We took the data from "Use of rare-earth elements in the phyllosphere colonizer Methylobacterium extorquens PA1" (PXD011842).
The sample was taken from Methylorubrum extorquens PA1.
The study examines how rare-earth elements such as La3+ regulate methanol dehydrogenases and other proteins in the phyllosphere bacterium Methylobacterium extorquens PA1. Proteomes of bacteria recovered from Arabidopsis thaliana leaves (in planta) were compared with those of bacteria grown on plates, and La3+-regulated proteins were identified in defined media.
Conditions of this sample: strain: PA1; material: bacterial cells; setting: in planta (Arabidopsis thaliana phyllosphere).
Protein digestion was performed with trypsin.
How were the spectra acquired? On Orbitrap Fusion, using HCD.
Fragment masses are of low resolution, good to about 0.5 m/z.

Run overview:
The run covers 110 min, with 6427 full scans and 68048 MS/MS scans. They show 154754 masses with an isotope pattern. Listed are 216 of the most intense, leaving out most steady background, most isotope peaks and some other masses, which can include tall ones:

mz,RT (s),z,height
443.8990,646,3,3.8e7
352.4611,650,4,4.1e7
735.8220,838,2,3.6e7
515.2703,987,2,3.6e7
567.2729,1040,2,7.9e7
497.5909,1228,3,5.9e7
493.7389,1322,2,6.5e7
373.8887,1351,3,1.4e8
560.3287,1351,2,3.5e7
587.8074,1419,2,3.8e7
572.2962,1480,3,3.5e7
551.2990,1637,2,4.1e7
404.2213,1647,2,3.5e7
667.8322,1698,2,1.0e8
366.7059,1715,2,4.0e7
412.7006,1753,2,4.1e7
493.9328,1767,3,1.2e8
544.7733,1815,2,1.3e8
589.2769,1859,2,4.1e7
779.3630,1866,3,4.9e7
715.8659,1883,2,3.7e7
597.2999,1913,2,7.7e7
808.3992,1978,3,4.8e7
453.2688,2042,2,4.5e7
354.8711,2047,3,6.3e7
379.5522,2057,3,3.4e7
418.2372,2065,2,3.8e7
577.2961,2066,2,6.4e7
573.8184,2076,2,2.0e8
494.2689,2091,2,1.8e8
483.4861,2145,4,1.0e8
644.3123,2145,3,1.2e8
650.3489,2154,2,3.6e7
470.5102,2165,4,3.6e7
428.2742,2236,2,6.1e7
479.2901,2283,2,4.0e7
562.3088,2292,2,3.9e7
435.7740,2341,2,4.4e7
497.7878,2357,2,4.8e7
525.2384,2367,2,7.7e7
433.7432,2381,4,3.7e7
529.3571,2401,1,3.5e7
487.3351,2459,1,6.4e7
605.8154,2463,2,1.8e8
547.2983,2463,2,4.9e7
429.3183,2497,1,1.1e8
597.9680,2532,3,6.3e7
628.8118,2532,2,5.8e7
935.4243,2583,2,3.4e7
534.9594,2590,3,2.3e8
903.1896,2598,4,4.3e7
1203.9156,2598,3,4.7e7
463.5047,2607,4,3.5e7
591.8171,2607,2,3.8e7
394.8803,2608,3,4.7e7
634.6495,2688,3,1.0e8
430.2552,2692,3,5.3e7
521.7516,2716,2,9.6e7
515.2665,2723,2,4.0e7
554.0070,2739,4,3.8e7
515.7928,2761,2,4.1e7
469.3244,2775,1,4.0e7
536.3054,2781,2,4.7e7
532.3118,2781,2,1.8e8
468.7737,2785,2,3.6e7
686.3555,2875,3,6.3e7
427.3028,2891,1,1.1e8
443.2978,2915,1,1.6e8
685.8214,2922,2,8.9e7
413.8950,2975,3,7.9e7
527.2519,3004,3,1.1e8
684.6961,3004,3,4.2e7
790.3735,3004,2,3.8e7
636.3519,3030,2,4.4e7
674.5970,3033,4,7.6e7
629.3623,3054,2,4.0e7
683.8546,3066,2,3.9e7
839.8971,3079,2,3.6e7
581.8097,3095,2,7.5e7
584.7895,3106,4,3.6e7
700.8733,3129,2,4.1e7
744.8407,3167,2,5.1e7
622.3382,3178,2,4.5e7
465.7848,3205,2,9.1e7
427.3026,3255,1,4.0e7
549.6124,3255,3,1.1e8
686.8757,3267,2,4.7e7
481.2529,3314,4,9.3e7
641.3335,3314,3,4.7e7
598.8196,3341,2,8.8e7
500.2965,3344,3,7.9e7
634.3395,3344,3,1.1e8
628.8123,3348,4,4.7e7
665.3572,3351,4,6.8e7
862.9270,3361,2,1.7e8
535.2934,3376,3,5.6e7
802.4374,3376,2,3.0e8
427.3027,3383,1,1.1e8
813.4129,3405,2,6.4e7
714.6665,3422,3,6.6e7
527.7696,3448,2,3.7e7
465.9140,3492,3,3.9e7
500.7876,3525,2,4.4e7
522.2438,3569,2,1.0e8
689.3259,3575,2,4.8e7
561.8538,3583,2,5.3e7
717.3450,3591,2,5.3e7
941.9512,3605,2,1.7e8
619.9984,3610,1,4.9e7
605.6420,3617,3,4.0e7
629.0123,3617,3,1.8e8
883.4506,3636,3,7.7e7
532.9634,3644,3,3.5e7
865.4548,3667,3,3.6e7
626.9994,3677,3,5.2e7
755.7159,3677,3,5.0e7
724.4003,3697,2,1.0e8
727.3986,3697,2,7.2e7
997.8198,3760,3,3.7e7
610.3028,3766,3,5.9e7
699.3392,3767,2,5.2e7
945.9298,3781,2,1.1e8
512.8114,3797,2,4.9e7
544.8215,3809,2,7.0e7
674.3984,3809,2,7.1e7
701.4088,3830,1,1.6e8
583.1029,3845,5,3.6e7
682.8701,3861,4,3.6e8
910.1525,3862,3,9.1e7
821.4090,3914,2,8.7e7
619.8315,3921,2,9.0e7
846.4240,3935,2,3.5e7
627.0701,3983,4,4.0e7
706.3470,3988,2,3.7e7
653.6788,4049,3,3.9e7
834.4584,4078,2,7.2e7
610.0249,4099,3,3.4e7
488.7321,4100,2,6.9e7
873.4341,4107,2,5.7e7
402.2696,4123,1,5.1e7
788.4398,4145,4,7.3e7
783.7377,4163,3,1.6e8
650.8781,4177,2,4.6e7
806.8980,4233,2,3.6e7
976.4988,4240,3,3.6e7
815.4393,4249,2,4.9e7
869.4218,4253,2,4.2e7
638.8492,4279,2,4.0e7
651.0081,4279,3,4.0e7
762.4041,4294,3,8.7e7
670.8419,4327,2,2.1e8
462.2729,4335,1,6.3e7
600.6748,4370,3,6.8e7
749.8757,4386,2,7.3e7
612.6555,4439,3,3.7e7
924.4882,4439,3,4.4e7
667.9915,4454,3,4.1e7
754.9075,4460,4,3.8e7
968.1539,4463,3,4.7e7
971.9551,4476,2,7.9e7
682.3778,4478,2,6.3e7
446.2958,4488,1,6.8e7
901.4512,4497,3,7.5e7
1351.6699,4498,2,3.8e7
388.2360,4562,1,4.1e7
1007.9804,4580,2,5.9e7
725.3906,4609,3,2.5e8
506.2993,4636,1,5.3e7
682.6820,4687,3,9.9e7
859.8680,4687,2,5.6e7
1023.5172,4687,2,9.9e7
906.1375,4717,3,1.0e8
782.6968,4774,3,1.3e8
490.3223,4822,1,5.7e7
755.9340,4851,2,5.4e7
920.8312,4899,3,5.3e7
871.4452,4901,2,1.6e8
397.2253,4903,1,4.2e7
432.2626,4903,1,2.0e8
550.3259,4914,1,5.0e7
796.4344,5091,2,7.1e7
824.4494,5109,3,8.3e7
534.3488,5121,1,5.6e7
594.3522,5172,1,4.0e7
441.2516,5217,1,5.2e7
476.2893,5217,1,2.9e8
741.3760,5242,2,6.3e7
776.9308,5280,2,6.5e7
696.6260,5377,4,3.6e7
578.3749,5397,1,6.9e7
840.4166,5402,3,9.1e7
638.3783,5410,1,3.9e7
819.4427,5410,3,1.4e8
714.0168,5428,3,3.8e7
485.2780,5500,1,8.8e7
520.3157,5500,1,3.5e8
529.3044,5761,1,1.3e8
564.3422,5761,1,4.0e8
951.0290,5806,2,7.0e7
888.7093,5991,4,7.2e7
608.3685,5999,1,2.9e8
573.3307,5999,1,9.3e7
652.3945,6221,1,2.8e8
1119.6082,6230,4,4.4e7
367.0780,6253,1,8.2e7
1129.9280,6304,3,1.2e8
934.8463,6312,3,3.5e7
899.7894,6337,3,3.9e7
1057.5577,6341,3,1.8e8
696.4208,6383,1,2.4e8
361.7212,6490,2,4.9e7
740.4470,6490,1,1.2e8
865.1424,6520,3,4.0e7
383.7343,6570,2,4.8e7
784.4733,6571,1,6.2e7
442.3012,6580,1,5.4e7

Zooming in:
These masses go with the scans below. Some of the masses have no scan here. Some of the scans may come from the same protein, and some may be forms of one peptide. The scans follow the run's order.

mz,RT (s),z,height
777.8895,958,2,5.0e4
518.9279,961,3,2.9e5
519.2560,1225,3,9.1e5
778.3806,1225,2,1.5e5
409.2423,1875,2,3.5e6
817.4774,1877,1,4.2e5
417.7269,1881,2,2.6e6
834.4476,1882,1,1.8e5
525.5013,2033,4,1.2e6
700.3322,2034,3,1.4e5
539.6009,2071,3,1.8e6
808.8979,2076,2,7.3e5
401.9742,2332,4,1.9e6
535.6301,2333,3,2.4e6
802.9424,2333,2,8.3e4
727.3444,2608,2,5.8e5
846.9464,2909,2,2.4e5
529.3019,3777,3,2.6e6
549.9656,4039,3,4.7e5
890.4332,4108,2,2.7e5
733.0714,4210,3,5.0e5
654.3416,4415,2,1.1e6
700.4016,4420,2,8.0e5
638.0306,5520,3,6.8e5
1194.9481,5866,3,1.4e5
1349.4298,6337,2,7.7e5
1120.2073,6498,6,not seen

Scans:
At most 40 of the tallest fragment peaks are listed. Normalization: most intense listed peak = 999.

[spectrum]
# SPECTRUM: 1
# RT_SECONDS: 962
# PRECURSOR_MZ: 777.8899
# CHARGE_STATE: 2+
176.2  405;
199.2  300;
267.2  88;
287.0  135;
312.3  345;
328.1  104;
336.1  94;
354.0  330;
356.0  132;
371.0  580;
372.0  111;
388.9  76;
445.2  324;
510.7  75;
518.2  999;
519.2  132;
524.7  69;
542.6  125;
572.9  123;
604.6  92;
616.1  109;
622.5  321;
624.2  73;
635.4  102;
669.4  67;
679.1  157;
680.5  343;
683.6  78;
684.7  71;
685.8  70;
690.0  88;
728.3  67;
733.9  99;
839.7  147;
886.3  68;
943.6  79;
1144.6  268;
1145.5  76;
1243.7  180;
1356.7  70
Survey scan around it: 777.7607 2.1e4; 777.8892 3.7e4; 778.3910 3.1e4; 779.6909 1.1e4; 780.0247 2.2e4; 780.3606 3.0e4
ID: VVIVSNGC[Carbamidomethyl]GSHPNSK
Confidence: 0.99
Next best: n/a
Explained peaks: b2 = 199.2 | b3 = 312.3 | y4 = 445.2 | y11^2+ = 572.9 | b12^2+ = 604.6 | y12^2+ = 622.5 | y13^2+ = 679.1 | y14^2+ = 728.3 | y9 = 943.6 | y11 = 1144.6 | y11 isotope = 1145.5 | y12 = 1243.7 | y13 = 1356.7

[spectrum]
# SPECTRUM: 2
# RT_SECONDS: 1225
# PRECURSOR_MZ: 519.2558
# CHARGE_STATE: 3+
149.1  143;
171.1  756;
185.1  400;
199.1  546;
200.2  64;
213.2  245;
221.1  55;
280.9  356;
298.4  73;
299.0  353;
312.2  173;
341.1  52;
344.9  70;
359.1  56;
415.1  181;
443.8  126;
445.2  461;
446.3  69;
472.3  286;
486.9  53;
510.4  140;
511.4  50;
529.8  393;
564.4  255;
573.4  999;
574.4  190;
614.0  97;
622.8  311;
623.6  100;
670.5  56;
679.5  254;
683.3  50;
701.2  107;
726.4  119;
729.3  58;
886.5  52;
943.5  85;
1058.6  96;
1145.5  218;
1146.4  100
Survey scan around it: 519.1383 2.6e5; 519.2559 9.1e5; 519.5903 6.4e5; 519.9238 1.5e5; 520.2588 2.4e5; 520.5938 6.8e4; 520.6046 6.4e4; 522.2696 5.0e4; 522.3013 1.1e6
Against scan 1, this peptide measures about 0.98 Da heavier. The peaks in common include that scan's b2, b3, y4, y9, y12^2+ and y13^2+.
ID: VVIVSN[Deamidated]GC[Carbamidomethyl]GSHPNSK
Confidence: 0.99
Next best: n/a
Explained peaks: a2 = 171.1 | b2 = 199.1 | b3 = 312.2 | y8^2+ = 443.8 | y4 = 445.2 | y4 isotope = 446.3 | y9^2+ = 472.3 | y10^2+ = 529.8 | y5-H2O or y11-H2O^2+ = 564.4 | y11^2+ = 573.4 | y12-H2O^2+ = 614.0 | y12^2+ = 622.8 | y13^2+ = 679.5 | y7 = 726.4 | y14^2+ = 729.3 | y8 = 886.5 | y9 = 943.5 | y10 = 1058.6 | y11 = 1145.5 | y11 isotope = 1146.4

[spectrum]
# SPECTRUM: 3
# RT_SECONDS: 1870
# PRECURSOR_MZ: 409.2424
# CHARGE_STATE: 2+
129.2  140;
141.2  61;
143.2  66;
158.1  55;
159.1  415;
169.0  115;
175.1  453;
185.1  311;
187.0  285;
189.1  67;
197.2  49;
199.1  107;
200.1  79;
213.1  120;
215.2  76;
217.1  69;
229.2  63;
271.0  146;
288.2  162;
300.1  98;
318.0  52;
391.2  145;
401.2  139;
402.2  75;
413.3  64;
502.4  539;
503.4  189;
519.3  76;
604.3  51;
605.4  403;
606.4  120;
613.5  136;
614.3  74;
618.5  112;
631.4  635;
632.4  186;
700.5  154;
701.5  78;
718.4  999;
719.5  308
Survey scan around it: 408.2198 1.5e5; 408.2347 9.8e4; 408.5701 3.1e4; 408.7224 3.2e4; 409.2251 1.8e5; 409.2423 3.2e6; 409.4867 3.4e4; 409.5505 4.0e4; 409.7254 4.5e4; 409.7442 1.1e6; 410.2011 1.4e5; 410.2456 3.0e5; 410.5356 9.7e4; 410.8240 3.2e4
ID: VSETLLR
Confidence: 0.99
Next best: n/a
Explained peaks: y1-NH3 = 158.1 | a2 = 159.1 | b2-H2O = 169.0 | y1 = 175.1 | b2 = 187.0 | y2 = 288.2 | y3 = 401.2 | y4 = 502.4 | y4 isotope = 503.4 | y5 = 631.4 | y5 isotope = 632.4 | y6-H2O = 700.5 | y6-H2O isotope = 701.5 | y6 = 718.4 | y6 isotope = 719.5

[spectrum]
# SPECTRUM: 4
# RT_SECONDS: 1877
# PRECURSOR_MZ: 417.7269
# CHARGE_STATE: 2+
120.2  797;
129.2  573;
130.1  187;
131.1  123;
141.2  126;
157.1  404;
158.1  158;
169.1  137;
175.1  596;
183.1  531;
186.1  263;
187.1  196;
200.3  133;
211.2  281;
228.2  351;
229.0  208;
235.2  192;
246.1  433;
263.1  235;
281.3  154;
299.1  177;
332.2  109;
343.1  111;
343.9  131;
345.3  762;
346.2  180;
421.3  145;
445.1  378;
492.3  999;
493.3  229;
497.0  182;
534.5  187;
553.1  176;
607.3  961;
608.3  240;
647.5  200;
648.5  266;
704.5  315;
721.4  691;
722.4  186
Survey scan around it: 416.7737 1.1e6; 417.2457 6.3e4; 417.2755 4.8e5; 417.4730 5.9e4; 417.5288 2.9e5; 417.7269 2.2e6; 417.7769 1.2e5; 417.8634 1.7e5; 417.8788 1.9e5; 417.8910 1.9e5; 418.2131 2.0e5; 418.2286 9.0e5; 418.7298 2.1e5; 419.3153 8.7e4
ID: LNDFVAR
Confidence: 0.99
Next best: n/a
Explained peaks: imm F = 120.2 | y1-H2O = 157.1 | y1 = 175.1 | a2 = 200.3 | b2-NH3 = 211.2 | b2 = 228.2 | y2 = 246.1 | b3 = 343.1 | y3 = 345.3 | y4 = 492.3 | y4 isotope = 493.3 | y5 = 607.3 | y5 isotope = 608.3 | y6 = 721.4 | y6 isotope = 722.4

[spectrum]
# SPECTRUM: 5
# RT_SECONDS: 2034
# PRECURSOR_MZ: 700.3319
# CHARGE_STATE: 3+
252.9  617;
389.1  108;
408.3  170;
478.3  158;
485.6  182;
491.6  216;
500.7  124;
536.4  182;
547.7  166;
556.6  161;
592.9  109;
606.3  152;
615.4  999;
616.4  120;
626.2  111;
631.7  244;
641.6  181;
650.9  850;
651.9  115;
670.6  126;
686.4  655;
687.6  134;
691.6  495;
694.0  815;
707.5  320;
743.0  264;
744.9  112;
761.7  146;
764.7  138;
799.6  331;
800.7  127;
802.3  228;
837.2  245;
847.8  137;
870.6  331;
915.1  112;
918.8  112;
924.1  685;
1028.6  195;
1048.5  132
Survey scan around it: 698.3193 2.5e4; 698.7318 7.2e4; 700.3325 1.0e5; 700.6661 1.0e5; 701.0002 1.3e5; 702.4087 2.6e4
ID: HDPHC[Carbamidomethyl]DHTASAAIAGLAQAR
Confidence: 0.90
Next best: n/a
Explained peaks: b8^2+ = 500.7 | b9^2+ = 536.4 | b11-H2O^2+ = 606.3 | y6 = 615.4 | y6 isotope = 616.4 | b12^2+ = 650.9 | y7 = 686.4 | y7 isotope = 687.6 | b13^2+ = 707.5 | b14^2+ = 743.0 | y8 = 799.6 | y8 isotope = 800.7 | y9 = 870.6 | y18-H2O^2+ = 915.1 | y18^2+ = 924.1 | y11 = 1028.6

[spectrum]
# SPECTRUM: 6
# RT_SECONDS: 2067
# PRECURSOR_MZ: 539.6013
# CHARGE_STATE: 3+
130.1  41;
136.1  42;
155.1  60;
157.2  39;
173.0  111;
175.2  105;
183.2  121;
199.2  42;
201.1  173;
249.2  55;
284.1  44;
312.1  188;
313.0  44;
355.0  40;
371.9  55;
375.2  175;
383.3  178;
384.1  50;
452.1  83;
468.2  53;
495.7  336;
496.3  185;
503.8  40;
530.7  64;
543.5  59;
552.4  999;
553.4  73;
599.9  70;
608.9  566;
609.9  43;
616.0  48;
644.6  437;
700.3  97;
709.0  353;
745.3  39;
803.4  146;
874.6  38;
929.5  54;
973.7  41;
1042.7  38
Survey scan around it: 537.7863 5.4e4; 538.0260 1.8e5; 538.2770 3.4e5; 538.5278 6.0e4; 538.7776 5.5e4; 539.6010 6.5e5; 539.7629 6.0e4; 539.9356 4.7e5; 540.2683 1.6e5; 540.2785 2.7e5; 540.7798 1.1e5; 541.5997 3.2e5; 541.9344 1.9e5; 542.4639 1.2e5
ID: EAEAIISGAREDAER
Confidence: 0.99
Next best: n/a
Explained peaks: y1-H2O = 157.2 | a2 = 173.0 | y1 = 175.2 | b2-H2O = 183.2 | b2 = 201.1 | b3-H2O = 312.1 | y3 = 375.2 | b4-H2O = 383.3 | b4-H2O isotope = 384.1 | y8^2+ = 452.1 | y9^2+ = 495.7 | y10^2+ = 552.4 | y11-H2O^2+ = 599.9 | y11^2+ = 608.9 | y12^2+ = 644.6 | y13-NH3^2+ or y13-H2O^2+ = 700.3 | y13^2+ = 709.0

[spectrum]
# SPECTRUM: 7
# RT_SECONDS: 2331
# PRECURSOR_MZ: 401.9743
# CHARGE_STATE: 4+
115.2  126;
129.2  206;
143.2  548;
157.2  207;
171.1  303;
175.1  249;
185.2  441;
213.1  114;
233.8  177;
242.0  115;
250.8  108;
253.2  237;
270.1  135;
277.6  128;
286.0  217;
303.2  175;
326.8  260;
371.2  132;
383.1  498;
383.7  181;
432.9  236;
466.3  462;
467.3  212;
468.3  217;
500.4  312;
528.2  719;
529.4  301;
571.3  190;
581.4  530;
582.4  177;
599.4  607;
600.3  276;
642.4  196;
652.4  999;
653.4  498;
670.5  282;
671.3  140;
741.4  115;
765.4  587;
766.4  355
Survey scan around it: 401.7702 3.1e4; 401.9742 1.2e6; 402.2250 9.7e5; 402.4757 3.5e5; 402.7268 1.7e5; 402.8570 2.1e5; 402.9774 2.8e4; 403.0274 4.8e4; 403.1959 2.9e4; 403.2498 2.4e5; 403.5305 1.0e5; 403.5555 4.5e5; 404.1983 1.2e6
ID: LREEAAAVLADYKR
Confidence: 0.99
Next best: n/a
Explained peaks: y1-H2O = 157.2 | y1 = 175.1 | y3^2+ = 233.8 | b2-NH3 = 253.2 | y2 = 303.2 | y5^2+ or b6-H2O^2+ = 326.8 | b7^2+ or a3 = 371.2 | y7^2+ = 432.9 | y3 = 466.3 | y8^2+ or b9-H2O^2+ = 468.3 | b4 = 528.2 | b4 isotope = 529.4 | a5 = 571.3 | y4 = 581.4 | y4 isotope = 582.4 | b5 = 599.4 | b5 isotope = 600.3 | a6 = 642.4 | y5 = 652.4 | y5 isotope = 653.4 | b6 = 670.5 | b6 isotope = 671.3 | b7 = 741.4 | y6 = 765.4 | y6 isotope = 766.4

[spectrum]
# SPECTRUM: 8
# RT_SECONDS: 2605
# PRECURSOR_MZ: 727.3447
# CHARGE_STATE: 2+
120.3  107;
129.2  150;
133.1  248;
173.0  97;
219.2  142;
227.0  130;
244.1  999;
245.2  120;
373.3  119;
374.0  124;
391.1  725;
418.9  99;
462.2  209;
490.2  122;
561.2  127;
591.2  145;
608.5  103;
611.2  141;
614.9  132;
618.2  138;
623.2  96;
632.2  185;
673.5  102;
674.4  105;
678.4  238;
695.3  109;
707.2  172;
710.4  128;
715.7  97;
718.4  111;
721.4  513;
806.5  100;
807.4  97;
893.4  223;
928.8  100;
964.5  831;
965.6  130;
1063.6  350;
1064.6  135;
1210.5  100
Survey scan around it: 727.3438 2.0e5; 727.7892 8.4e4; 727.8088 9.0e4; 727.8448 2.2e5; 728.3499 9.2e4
ID: DQFVASDAVASESK
Confidence: 0.90
Next best: n/a
Explained peaks: imm F = 120.3 | y1-H2O = 129.2 | b2-NH3 = 227.0 | b2 = 244.1 | b3-H2O = 373.3 | b3-NH3 = 374.0 | b3 = 391.1 | a4 = 462.2 | b4 = 490.2 | b5 = 561.2 | y7-NH3 = 674.4 | p-H2O^2+ = 718.4 | y8 = 806.5 | y9 = 893.4 | y10 = 964.5 | y10 isotope = 965.6 | y11 = 1063.6 | y11 isotope = 1064.6 | y12 = 1210.5

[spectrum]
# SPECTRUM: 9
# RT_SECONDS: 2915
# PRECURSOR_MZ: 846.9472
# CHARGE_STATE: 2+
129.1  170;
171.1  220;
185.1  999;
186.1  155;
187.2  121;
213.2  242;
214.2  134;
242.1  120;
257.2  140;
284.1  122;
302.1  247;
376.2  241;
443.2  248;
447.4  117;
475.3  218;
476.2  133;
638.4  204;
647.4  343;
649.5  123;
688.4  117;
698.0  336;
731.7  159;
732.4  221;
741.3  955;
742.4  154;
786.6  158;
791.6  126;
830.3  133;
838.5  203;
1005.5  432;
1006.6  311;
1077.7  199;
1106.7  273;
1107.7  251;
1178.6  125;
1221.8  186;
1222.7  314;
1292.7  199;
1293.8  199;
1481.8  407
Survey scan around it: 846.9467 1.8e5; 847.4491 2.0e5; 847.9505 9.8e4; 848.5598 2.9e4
ID: LVSTADTGYFYVTKK
Confidence: 0.99
Next best: n/a
Explained peaks: y1-H2O = 129.1 | a2 = 185.1 | b2 = 213.2 | y2-H2O = 257.2 | y3 = 376.2 | y4 = 475.3 | y5 = 638.4 | b7 = 688.4 | y13^2+ = 741.3 | y8 = 1005.5 | y8 isotope = 1006.6 | y9 = 1106.7 | y10 = 1221.8 | y11 = 1292.7 | y11 isotope = 1293.8

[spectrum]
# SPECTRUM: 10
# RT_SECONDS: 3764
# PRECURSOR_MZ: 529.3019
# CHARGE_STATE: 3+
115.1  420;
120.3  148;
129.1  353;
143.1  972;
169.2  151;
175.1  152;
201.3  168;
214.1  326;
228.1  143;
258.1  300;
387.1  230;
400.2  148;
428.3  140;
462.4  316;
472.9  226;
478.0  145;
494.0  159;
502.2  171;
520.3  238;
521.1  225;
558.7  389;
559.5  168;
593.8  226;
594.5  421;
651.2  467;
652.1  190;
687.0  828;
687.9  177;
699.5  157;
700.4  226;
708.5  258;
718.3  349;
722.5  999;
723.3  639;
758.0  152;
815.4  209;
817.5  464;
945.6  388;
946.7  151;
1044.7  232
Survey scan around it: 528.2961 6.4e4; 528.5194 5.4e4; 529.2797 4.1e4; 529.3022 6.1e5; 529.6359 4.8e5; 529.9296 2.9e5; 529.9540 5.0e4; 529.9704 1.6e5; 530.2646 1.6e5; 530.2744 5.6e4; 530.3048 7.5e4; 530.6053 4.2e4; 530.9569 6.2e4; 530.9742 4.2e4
ID: AAAADAAVKVSETLLR
Confidence: 0.99
Next best: n/a
Explained peaks: a2 = 115.1 | b2 = 143.1 | y1 = 175.1 | y3^2+ = 201.3 | b3 = 214.1 | b5 = 400.2 | y10^2+ = 558.7 | y12^2+ = 651.2 | y13^2+ = 687.0 | y6-H2O = 700.4 | y6 = 718.3 | y14^2+ = 722.5 | y15^2+ = 758.0 | y7 = 817.5 | y8 = 945.6 | y8 isotope = 946.7 | y9 = 1044.7

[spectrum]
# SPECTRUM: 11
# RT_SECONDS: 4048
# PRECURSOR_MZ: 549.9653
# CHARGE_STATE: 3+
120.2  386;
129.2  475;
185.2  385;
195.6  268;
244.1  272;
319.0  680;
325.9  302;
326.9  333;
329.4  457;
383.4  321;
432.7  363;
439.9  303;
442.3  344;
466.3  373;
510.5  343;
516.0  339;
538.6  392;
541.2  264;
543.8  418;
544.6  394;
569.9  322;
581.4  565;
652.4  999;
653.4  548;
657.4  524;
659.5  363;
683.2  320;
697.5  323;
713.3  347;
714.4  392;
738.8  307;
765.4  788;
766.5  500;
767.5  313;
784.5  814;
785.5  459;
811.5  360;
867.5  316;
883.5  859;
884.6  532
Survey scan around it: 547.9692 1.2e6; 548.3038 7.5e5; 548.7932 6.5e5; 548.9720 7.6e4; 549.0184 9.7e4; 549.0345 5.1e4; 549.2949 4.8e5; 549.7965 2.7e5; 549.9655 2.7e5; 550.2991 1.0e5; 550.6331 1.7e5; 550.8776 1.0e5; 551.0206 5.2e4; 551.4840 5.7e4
ID: [Carbamyl]-LREEAAAVLADYKR
Confidence: 0.35
Next best: n/a
Explained peaks: a1 = 129.2 | y7^2+ = 432.7 | b3 or b8^2+ = 442.3 | y3 = 466.3 | y4 = 581.4 | y5 = 652.4 | y5 isotope = 653.4 | y6 = 765.4 | y6 isotope = 766.5 | b7 = 784.5 | b7 isotope = 785.5 | b8 = 883.5 | b8 isotope = 884.6

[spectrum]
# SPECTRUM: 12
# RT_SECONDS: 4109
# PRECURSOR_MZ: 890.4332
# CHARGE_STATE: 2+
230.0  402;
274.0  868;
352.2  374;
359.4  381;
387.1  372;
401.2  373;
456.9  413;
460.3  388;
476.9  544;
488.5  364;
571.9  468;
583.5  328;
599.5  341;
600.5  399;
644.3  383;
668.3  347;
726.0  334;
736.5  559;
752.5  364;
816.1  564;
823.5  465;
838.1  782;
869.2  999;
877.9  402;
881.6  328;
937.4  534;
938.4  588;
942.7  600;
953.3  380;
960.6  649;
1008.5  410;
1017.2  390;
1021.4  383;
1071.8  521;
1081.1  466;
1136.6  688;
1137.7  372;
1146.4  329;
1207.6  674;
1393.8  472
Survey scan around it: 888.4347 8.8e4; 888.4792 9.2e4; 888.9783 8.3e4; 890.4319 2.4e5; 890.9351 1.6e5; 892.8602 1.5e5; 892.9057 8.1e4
ID: AAMIWAGAANSFTNQAR
Confidence: 0.99
Next best: n/a
Explained peaks: b3 = 274.0 | b4 = 387.1 | b6 = 644.3 | y6 = 736.5 | y7 = 823.5 | p-H2O^2+ = 881.6 | y8 = 937.4 | y9 = 1008.5 | y11 = 1136.6 | y11 isotope = 1137.7 | y12 = 1207.6 | y13 = 1393.8

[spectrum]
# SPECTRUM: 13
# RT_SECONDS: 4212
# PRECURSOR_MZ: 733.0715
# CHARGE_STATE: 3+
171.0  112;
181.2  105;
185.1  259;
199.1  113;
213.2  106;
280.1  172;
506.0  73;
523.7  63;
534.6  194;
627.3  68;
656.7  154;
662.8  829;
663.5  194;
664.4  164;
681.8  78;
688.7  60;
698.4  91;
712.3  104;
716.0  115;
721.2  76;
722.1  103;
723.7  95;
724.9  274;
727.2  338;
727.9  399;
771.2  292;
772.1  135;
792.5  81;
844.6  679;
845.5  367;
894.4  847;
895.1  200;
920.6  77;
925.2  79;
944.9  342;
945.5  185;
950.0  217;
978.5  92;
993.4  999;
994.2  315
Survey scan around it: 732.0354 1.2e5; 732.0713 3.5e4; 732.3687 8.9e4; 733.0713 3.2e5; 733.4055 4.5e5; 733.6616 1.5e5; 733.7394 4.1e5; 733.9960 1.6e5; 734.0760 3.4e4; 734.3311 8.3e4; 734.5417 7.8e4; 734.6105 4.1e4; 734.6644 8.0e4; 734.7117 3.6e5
ID: IVPTVFSEAVSGPGLSPVERR
Confidence: 0.99
Next best: n/a
Explained peaks: b2 = 213.2 | y9^2+ = 506.0 | y10^2+ = 534.6 | y5 = 656.7 | y19^3+ or b14-H2O^2+ = 662.8 | y15^2+ = 771.2 | y16^2+ = 844.6 | y17^2+ = 894.4 | b19-H2O^2+ = 925.2 | b9 or y18^2+ = 944.9 | y19^2+ = 993.4

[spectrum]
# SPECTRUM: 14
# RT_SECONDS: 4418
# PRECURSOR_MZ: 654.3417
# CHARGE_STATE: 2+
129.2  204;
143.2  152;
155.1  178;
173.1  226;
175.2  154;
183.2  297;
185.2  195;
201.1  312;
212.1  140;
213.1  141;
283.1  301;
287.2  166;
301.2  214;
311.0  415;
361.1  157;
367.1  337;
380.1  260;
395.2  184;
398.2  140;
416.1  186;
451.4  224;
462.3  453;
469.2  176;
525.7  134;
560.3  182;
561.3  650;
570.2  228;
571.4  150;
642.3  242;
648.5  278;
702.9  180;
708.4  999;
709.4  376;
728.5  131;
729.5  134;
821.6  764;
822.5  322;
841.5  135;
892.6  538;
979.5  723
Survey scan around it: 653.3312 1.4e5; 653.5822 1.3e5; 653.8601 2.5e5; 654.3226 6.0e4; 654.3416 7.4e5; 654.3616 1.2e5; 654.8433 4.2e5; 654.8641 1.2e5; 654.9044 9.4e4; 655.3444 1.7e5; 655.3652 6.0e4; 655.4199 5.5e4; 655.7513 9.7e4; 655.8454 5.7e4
ID: EAGASALFVTWR
Confidence: 0.99
Next best: n/a
Explained peaks: a2 = 173.1 | y1 = 175.2 | b2-H2O = 183.2 | b2 = 201.1 | a4 = 301.2 | b4-H2O = 311.0 | y2 = 361.1 | b5-H2O = 398.2 | b5 = 416.1 | y3 = 462.3 | b6-H2O = 469.2 | y4 = 561.3 | y5 = 708.4 | y5 isotope = 709.4 | y6 = 821.6 | y6 isotope = 822.5 | y7 = 892.6 | y8 = 979.5

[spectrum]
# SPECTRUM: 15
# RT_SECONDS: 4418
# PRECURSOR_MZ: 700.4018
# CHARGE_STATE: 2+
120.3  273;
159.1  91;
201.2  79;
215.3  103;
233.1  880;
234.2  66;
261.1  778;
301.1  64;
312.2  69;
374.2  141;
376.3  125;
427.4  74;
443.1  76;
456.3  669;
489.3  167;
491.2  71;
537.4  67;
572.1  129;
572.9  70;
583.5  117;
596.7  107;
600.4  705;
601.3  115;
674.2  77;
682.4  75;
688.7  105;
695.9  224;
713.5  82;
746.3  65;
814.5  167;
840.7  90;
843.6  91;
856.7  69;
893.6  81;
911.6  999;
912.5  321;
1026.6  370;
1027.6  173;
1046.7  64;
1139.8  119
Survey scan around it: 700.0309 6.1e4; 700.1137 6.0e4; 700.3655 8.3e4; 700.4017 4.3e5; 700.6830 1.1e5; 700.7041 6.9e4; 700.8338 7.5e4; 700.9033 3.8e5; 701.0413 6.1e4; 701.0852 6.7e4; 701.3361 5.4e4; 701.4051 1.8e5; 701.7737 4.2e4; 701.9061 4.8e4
ID: LFIDPTLPQTVR
Confidence: 0.99
Next best: n/a
Explained peaks: imm F = 120.3 | a2 = 233.1 | b2 = 261.1 | b3 = 374.2 | y8^2+ = 456.3 | b4 = 489.3 | y5 = 600.4 | y5 isotope = 601.3 | y6 = 713.5 | y7 = 814.5 | y8-H2O = 893.6 | y8 = 911.6 | y8 isotope = 912.5 | y9 = 1026.6 | y9 isotope = 1027.6 | y10 = 1139.8

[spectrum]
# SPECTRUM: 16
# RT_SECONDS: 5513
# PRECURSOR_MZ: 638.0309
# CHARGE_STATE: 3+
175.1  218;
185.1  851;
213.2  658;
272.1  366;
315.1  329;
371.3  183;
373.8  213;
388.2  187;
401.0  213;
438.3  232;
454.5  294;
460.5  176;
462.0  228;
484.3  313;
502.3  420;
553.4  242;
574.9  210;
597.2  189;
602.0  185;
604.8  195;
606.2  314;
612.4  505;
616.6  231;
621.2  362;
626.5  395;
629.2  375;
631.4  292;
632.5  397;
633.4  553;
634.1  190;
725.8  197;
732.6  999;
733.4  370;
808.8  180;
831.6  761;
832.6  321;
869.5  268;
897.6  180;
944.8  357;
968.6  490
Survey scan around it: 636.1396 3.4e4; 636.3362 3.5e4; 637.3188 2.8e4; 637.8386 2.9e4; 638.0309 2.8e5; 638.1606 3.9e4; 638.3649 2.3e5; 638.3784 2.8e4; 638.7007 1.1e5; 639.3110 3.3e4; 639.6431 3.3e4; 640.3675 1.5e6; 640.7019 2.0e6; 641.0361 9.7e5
ID: LVVGDVADQALVTETILR
Confidence: 0.99
Next best: n/a
Explained peaks: y1 = 175.1 | a2 = 185.1 | b2 = 213.2 | b5 = 484.3 | y4 = 502.3 | y5 = 631.4 | y6 = 732.6 | y6 isotope = 733.4 | y7 = 831.6 | y7 isotope = 832.6 | b17^2+ = 869.5 | b9 = 897.6 | y8 = 944.8 | b10 = 968.6

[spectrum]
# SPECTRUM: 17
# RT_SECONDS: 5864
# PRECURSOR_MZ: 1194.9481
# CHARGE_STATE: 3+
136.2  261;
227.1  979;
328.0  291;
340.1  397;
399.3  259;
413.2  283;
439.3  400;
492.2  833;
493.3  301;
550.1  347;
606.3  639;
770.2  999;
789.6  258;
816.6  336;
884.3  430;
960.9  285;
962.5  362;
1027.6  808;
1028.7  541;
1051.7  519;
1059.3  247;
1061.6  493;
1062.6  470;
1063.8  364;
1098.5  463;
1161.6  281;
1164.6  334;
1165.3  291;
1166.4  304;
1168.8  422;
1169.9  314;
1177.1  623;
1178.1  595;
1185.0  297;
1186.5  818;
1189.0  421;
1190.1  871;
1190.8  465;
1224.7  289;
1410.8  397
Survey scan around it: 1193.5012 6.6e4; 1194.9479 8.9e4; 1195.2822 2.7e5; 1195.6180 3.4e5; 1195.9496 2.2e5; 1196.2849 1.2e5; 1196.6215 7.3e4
ID: HFIFSSTAAVYGEPEIVPVPETLAPNPINPYGR
Confidence: 0.90
Next best: n/a
Explained peaks: imm Y = 136.2 | y4 = 492.2 | y4 isotope = 493.3 | y10^2+ = 550.1 | y5 = 606.3 | y14^2+ = 770.2 | y7 = 816.6 | b9 = 962.5 | y9 = 1027.6 | y9 isotope = 1028.7 | b10 = 1061.6 | y10 = 1098.5 | b22^2+ = 1186.5 | p-H2O^3+ = 1189.0 | b11 = 1224.7 | b13 = 1410.8

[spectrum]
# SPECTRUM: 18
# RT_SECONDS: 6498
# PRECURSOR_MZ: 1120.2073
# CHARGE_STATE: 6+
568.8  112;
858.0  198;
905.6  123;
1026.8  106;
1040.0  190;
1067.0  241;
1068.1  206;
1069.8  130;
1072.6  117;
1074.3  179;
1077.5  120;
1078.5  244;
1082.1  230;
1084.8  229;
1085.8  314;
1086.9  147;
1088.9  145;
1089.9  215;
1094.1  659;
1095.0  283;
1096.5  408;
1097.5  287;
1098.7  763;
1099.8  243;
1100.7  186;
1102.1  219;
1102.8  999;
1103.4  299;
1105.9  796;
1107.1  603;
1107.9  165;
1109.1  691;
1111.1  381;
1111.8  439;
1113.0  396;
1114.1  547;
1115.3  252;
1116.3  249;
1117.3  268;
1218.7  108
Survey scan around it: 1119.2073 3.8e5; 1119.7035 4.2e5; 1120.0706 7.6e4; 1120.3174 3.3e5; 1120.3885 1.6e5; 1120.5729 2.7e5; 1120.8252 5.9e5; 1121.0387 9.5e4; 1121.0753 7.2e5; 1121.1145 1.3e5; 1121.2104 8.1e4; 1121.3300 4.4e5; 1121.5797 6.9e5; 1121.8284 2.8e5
ID: unidentified

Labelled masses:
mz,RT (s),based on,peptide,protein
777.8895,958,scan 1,VVIVSNGC[Carbamidomethyl]GSHPNSK,PIG-L family deacetylase (A0AAX3WK83)
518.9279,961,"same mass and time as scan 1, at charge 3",VVIVSNGC[Carbamidomethyl]GSHPNSK,PIG-L family deacetylase (A0AAX3WK83)
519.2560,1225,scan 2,VVIVSN[Deamidated]GC[Carbamidomethyl]GSHPNSK,PIG-L family deacetylase (A0AAX3WK83)
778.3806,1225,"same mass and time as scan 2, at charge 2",VVIVSN[Deamidated]GC[Carbamidomethyl]GSHPNSK,PIG-L family deacetylase (A0AAX3WK83)
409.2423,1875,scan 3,VSETLLR,atpF1
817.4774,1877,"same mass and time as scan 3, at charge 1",VSETLLR,atpF1
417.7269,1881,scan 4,LNDFVAR,atpF1
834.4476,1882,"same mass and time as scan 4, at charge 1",LNDFVAR,atpF1
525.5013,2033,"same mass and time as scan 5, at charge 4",HDPHC[Carbamidomethyl]DHTASAAIAGLAQAR,PIG-L family deacetylase (A0AAX3WK83)
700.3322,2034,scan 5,HDPHC[Carbamidomethyl]DHTASAAIAGLAQAR,PIG-L family deacetylase (A0AAX3WK83)
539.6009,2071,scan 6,EAEAIISGAREDAER,atpF1
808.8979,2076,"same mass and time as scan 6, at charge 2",EAEAIISGAREDAER,atpF1
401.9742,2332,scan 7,LREEAAAVLADYKR,atpF1
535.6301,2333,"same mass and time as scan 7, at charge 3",LREEAAAVLADYKR,atpF1
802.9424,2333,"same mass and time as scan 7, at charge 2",LREEAAAVLADYKR,atpF1
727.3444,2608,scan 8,DQFVASDAVASESK,DUF3313 domain-containing protein (A0A1P8QRK5)
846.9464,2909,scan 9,LVSTADTGYFYVTKK,rpmG
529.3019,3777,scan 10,AAAADAAVKVSETLLR,atpF1
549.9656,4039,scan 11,[Carbamyl]-LREEAAAVLADYKR (only a guess),"atpF1, if the peptide is right"
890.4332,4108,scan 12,AAMIWAGAANSFTNQAR,DUF3313 domain-containing protein (A0A1P8QRK5)
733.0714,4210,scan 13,IVPTVFSEAVSGPGLSPVERR,DUF3313 domain-containing protein (A0A1P8QRK5)
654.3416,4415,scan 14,EAGASALFVTWR,PIG-L family deacetylase (A0AAX3WK83)
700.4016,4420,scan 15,LFIDPTLPQTVR,DUF3313 domain-containing protein (A0A1P8QRK5)
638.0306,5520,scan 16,LVVGDVADQALVTETILR,galE
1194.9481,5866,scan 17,HFIFSSTAAVYGEPEIVPVPETLAPNPINPYGR,galE
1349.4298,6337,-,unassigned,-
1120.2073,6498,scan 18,unassigned,-

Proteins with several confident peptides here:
- Scans 1, 2, 5 and 14: 3 peptides of PIG-L family deacetylase (KEC54_06950, A0AAX3WK83, Methylorubrum extorquens). These scans cover residues 58-72 and 131-162 of its 245 residues.
- Scans 3, 4, 6, 7 and 10: 5 peptides of ATP synthase subunit b 1 (atpF1, A9VYW7, Methylorubrum extorquens). These scans cover residues 50-63, 71-85, 94-100 and 122-137 of its 162 residues. Scan 11 may belong here too.
- Scans 8, 12, 13 and 15: 4 peptides of DUF3313 domain-containing protein (KEC54_18850, A0A1P8QRK5, Methylorubrum extorquens). These scans cover residues 42-67, 71-91 and 190-206 of its 295 residues.
- Scans 16 and 17: 2 peptides of UDP-glucose 4-epimerase (galE, A0A2N9AP25, Methylorubrum extorquens). These scans cover residues 48-65 and 112-144 of its 330 residues.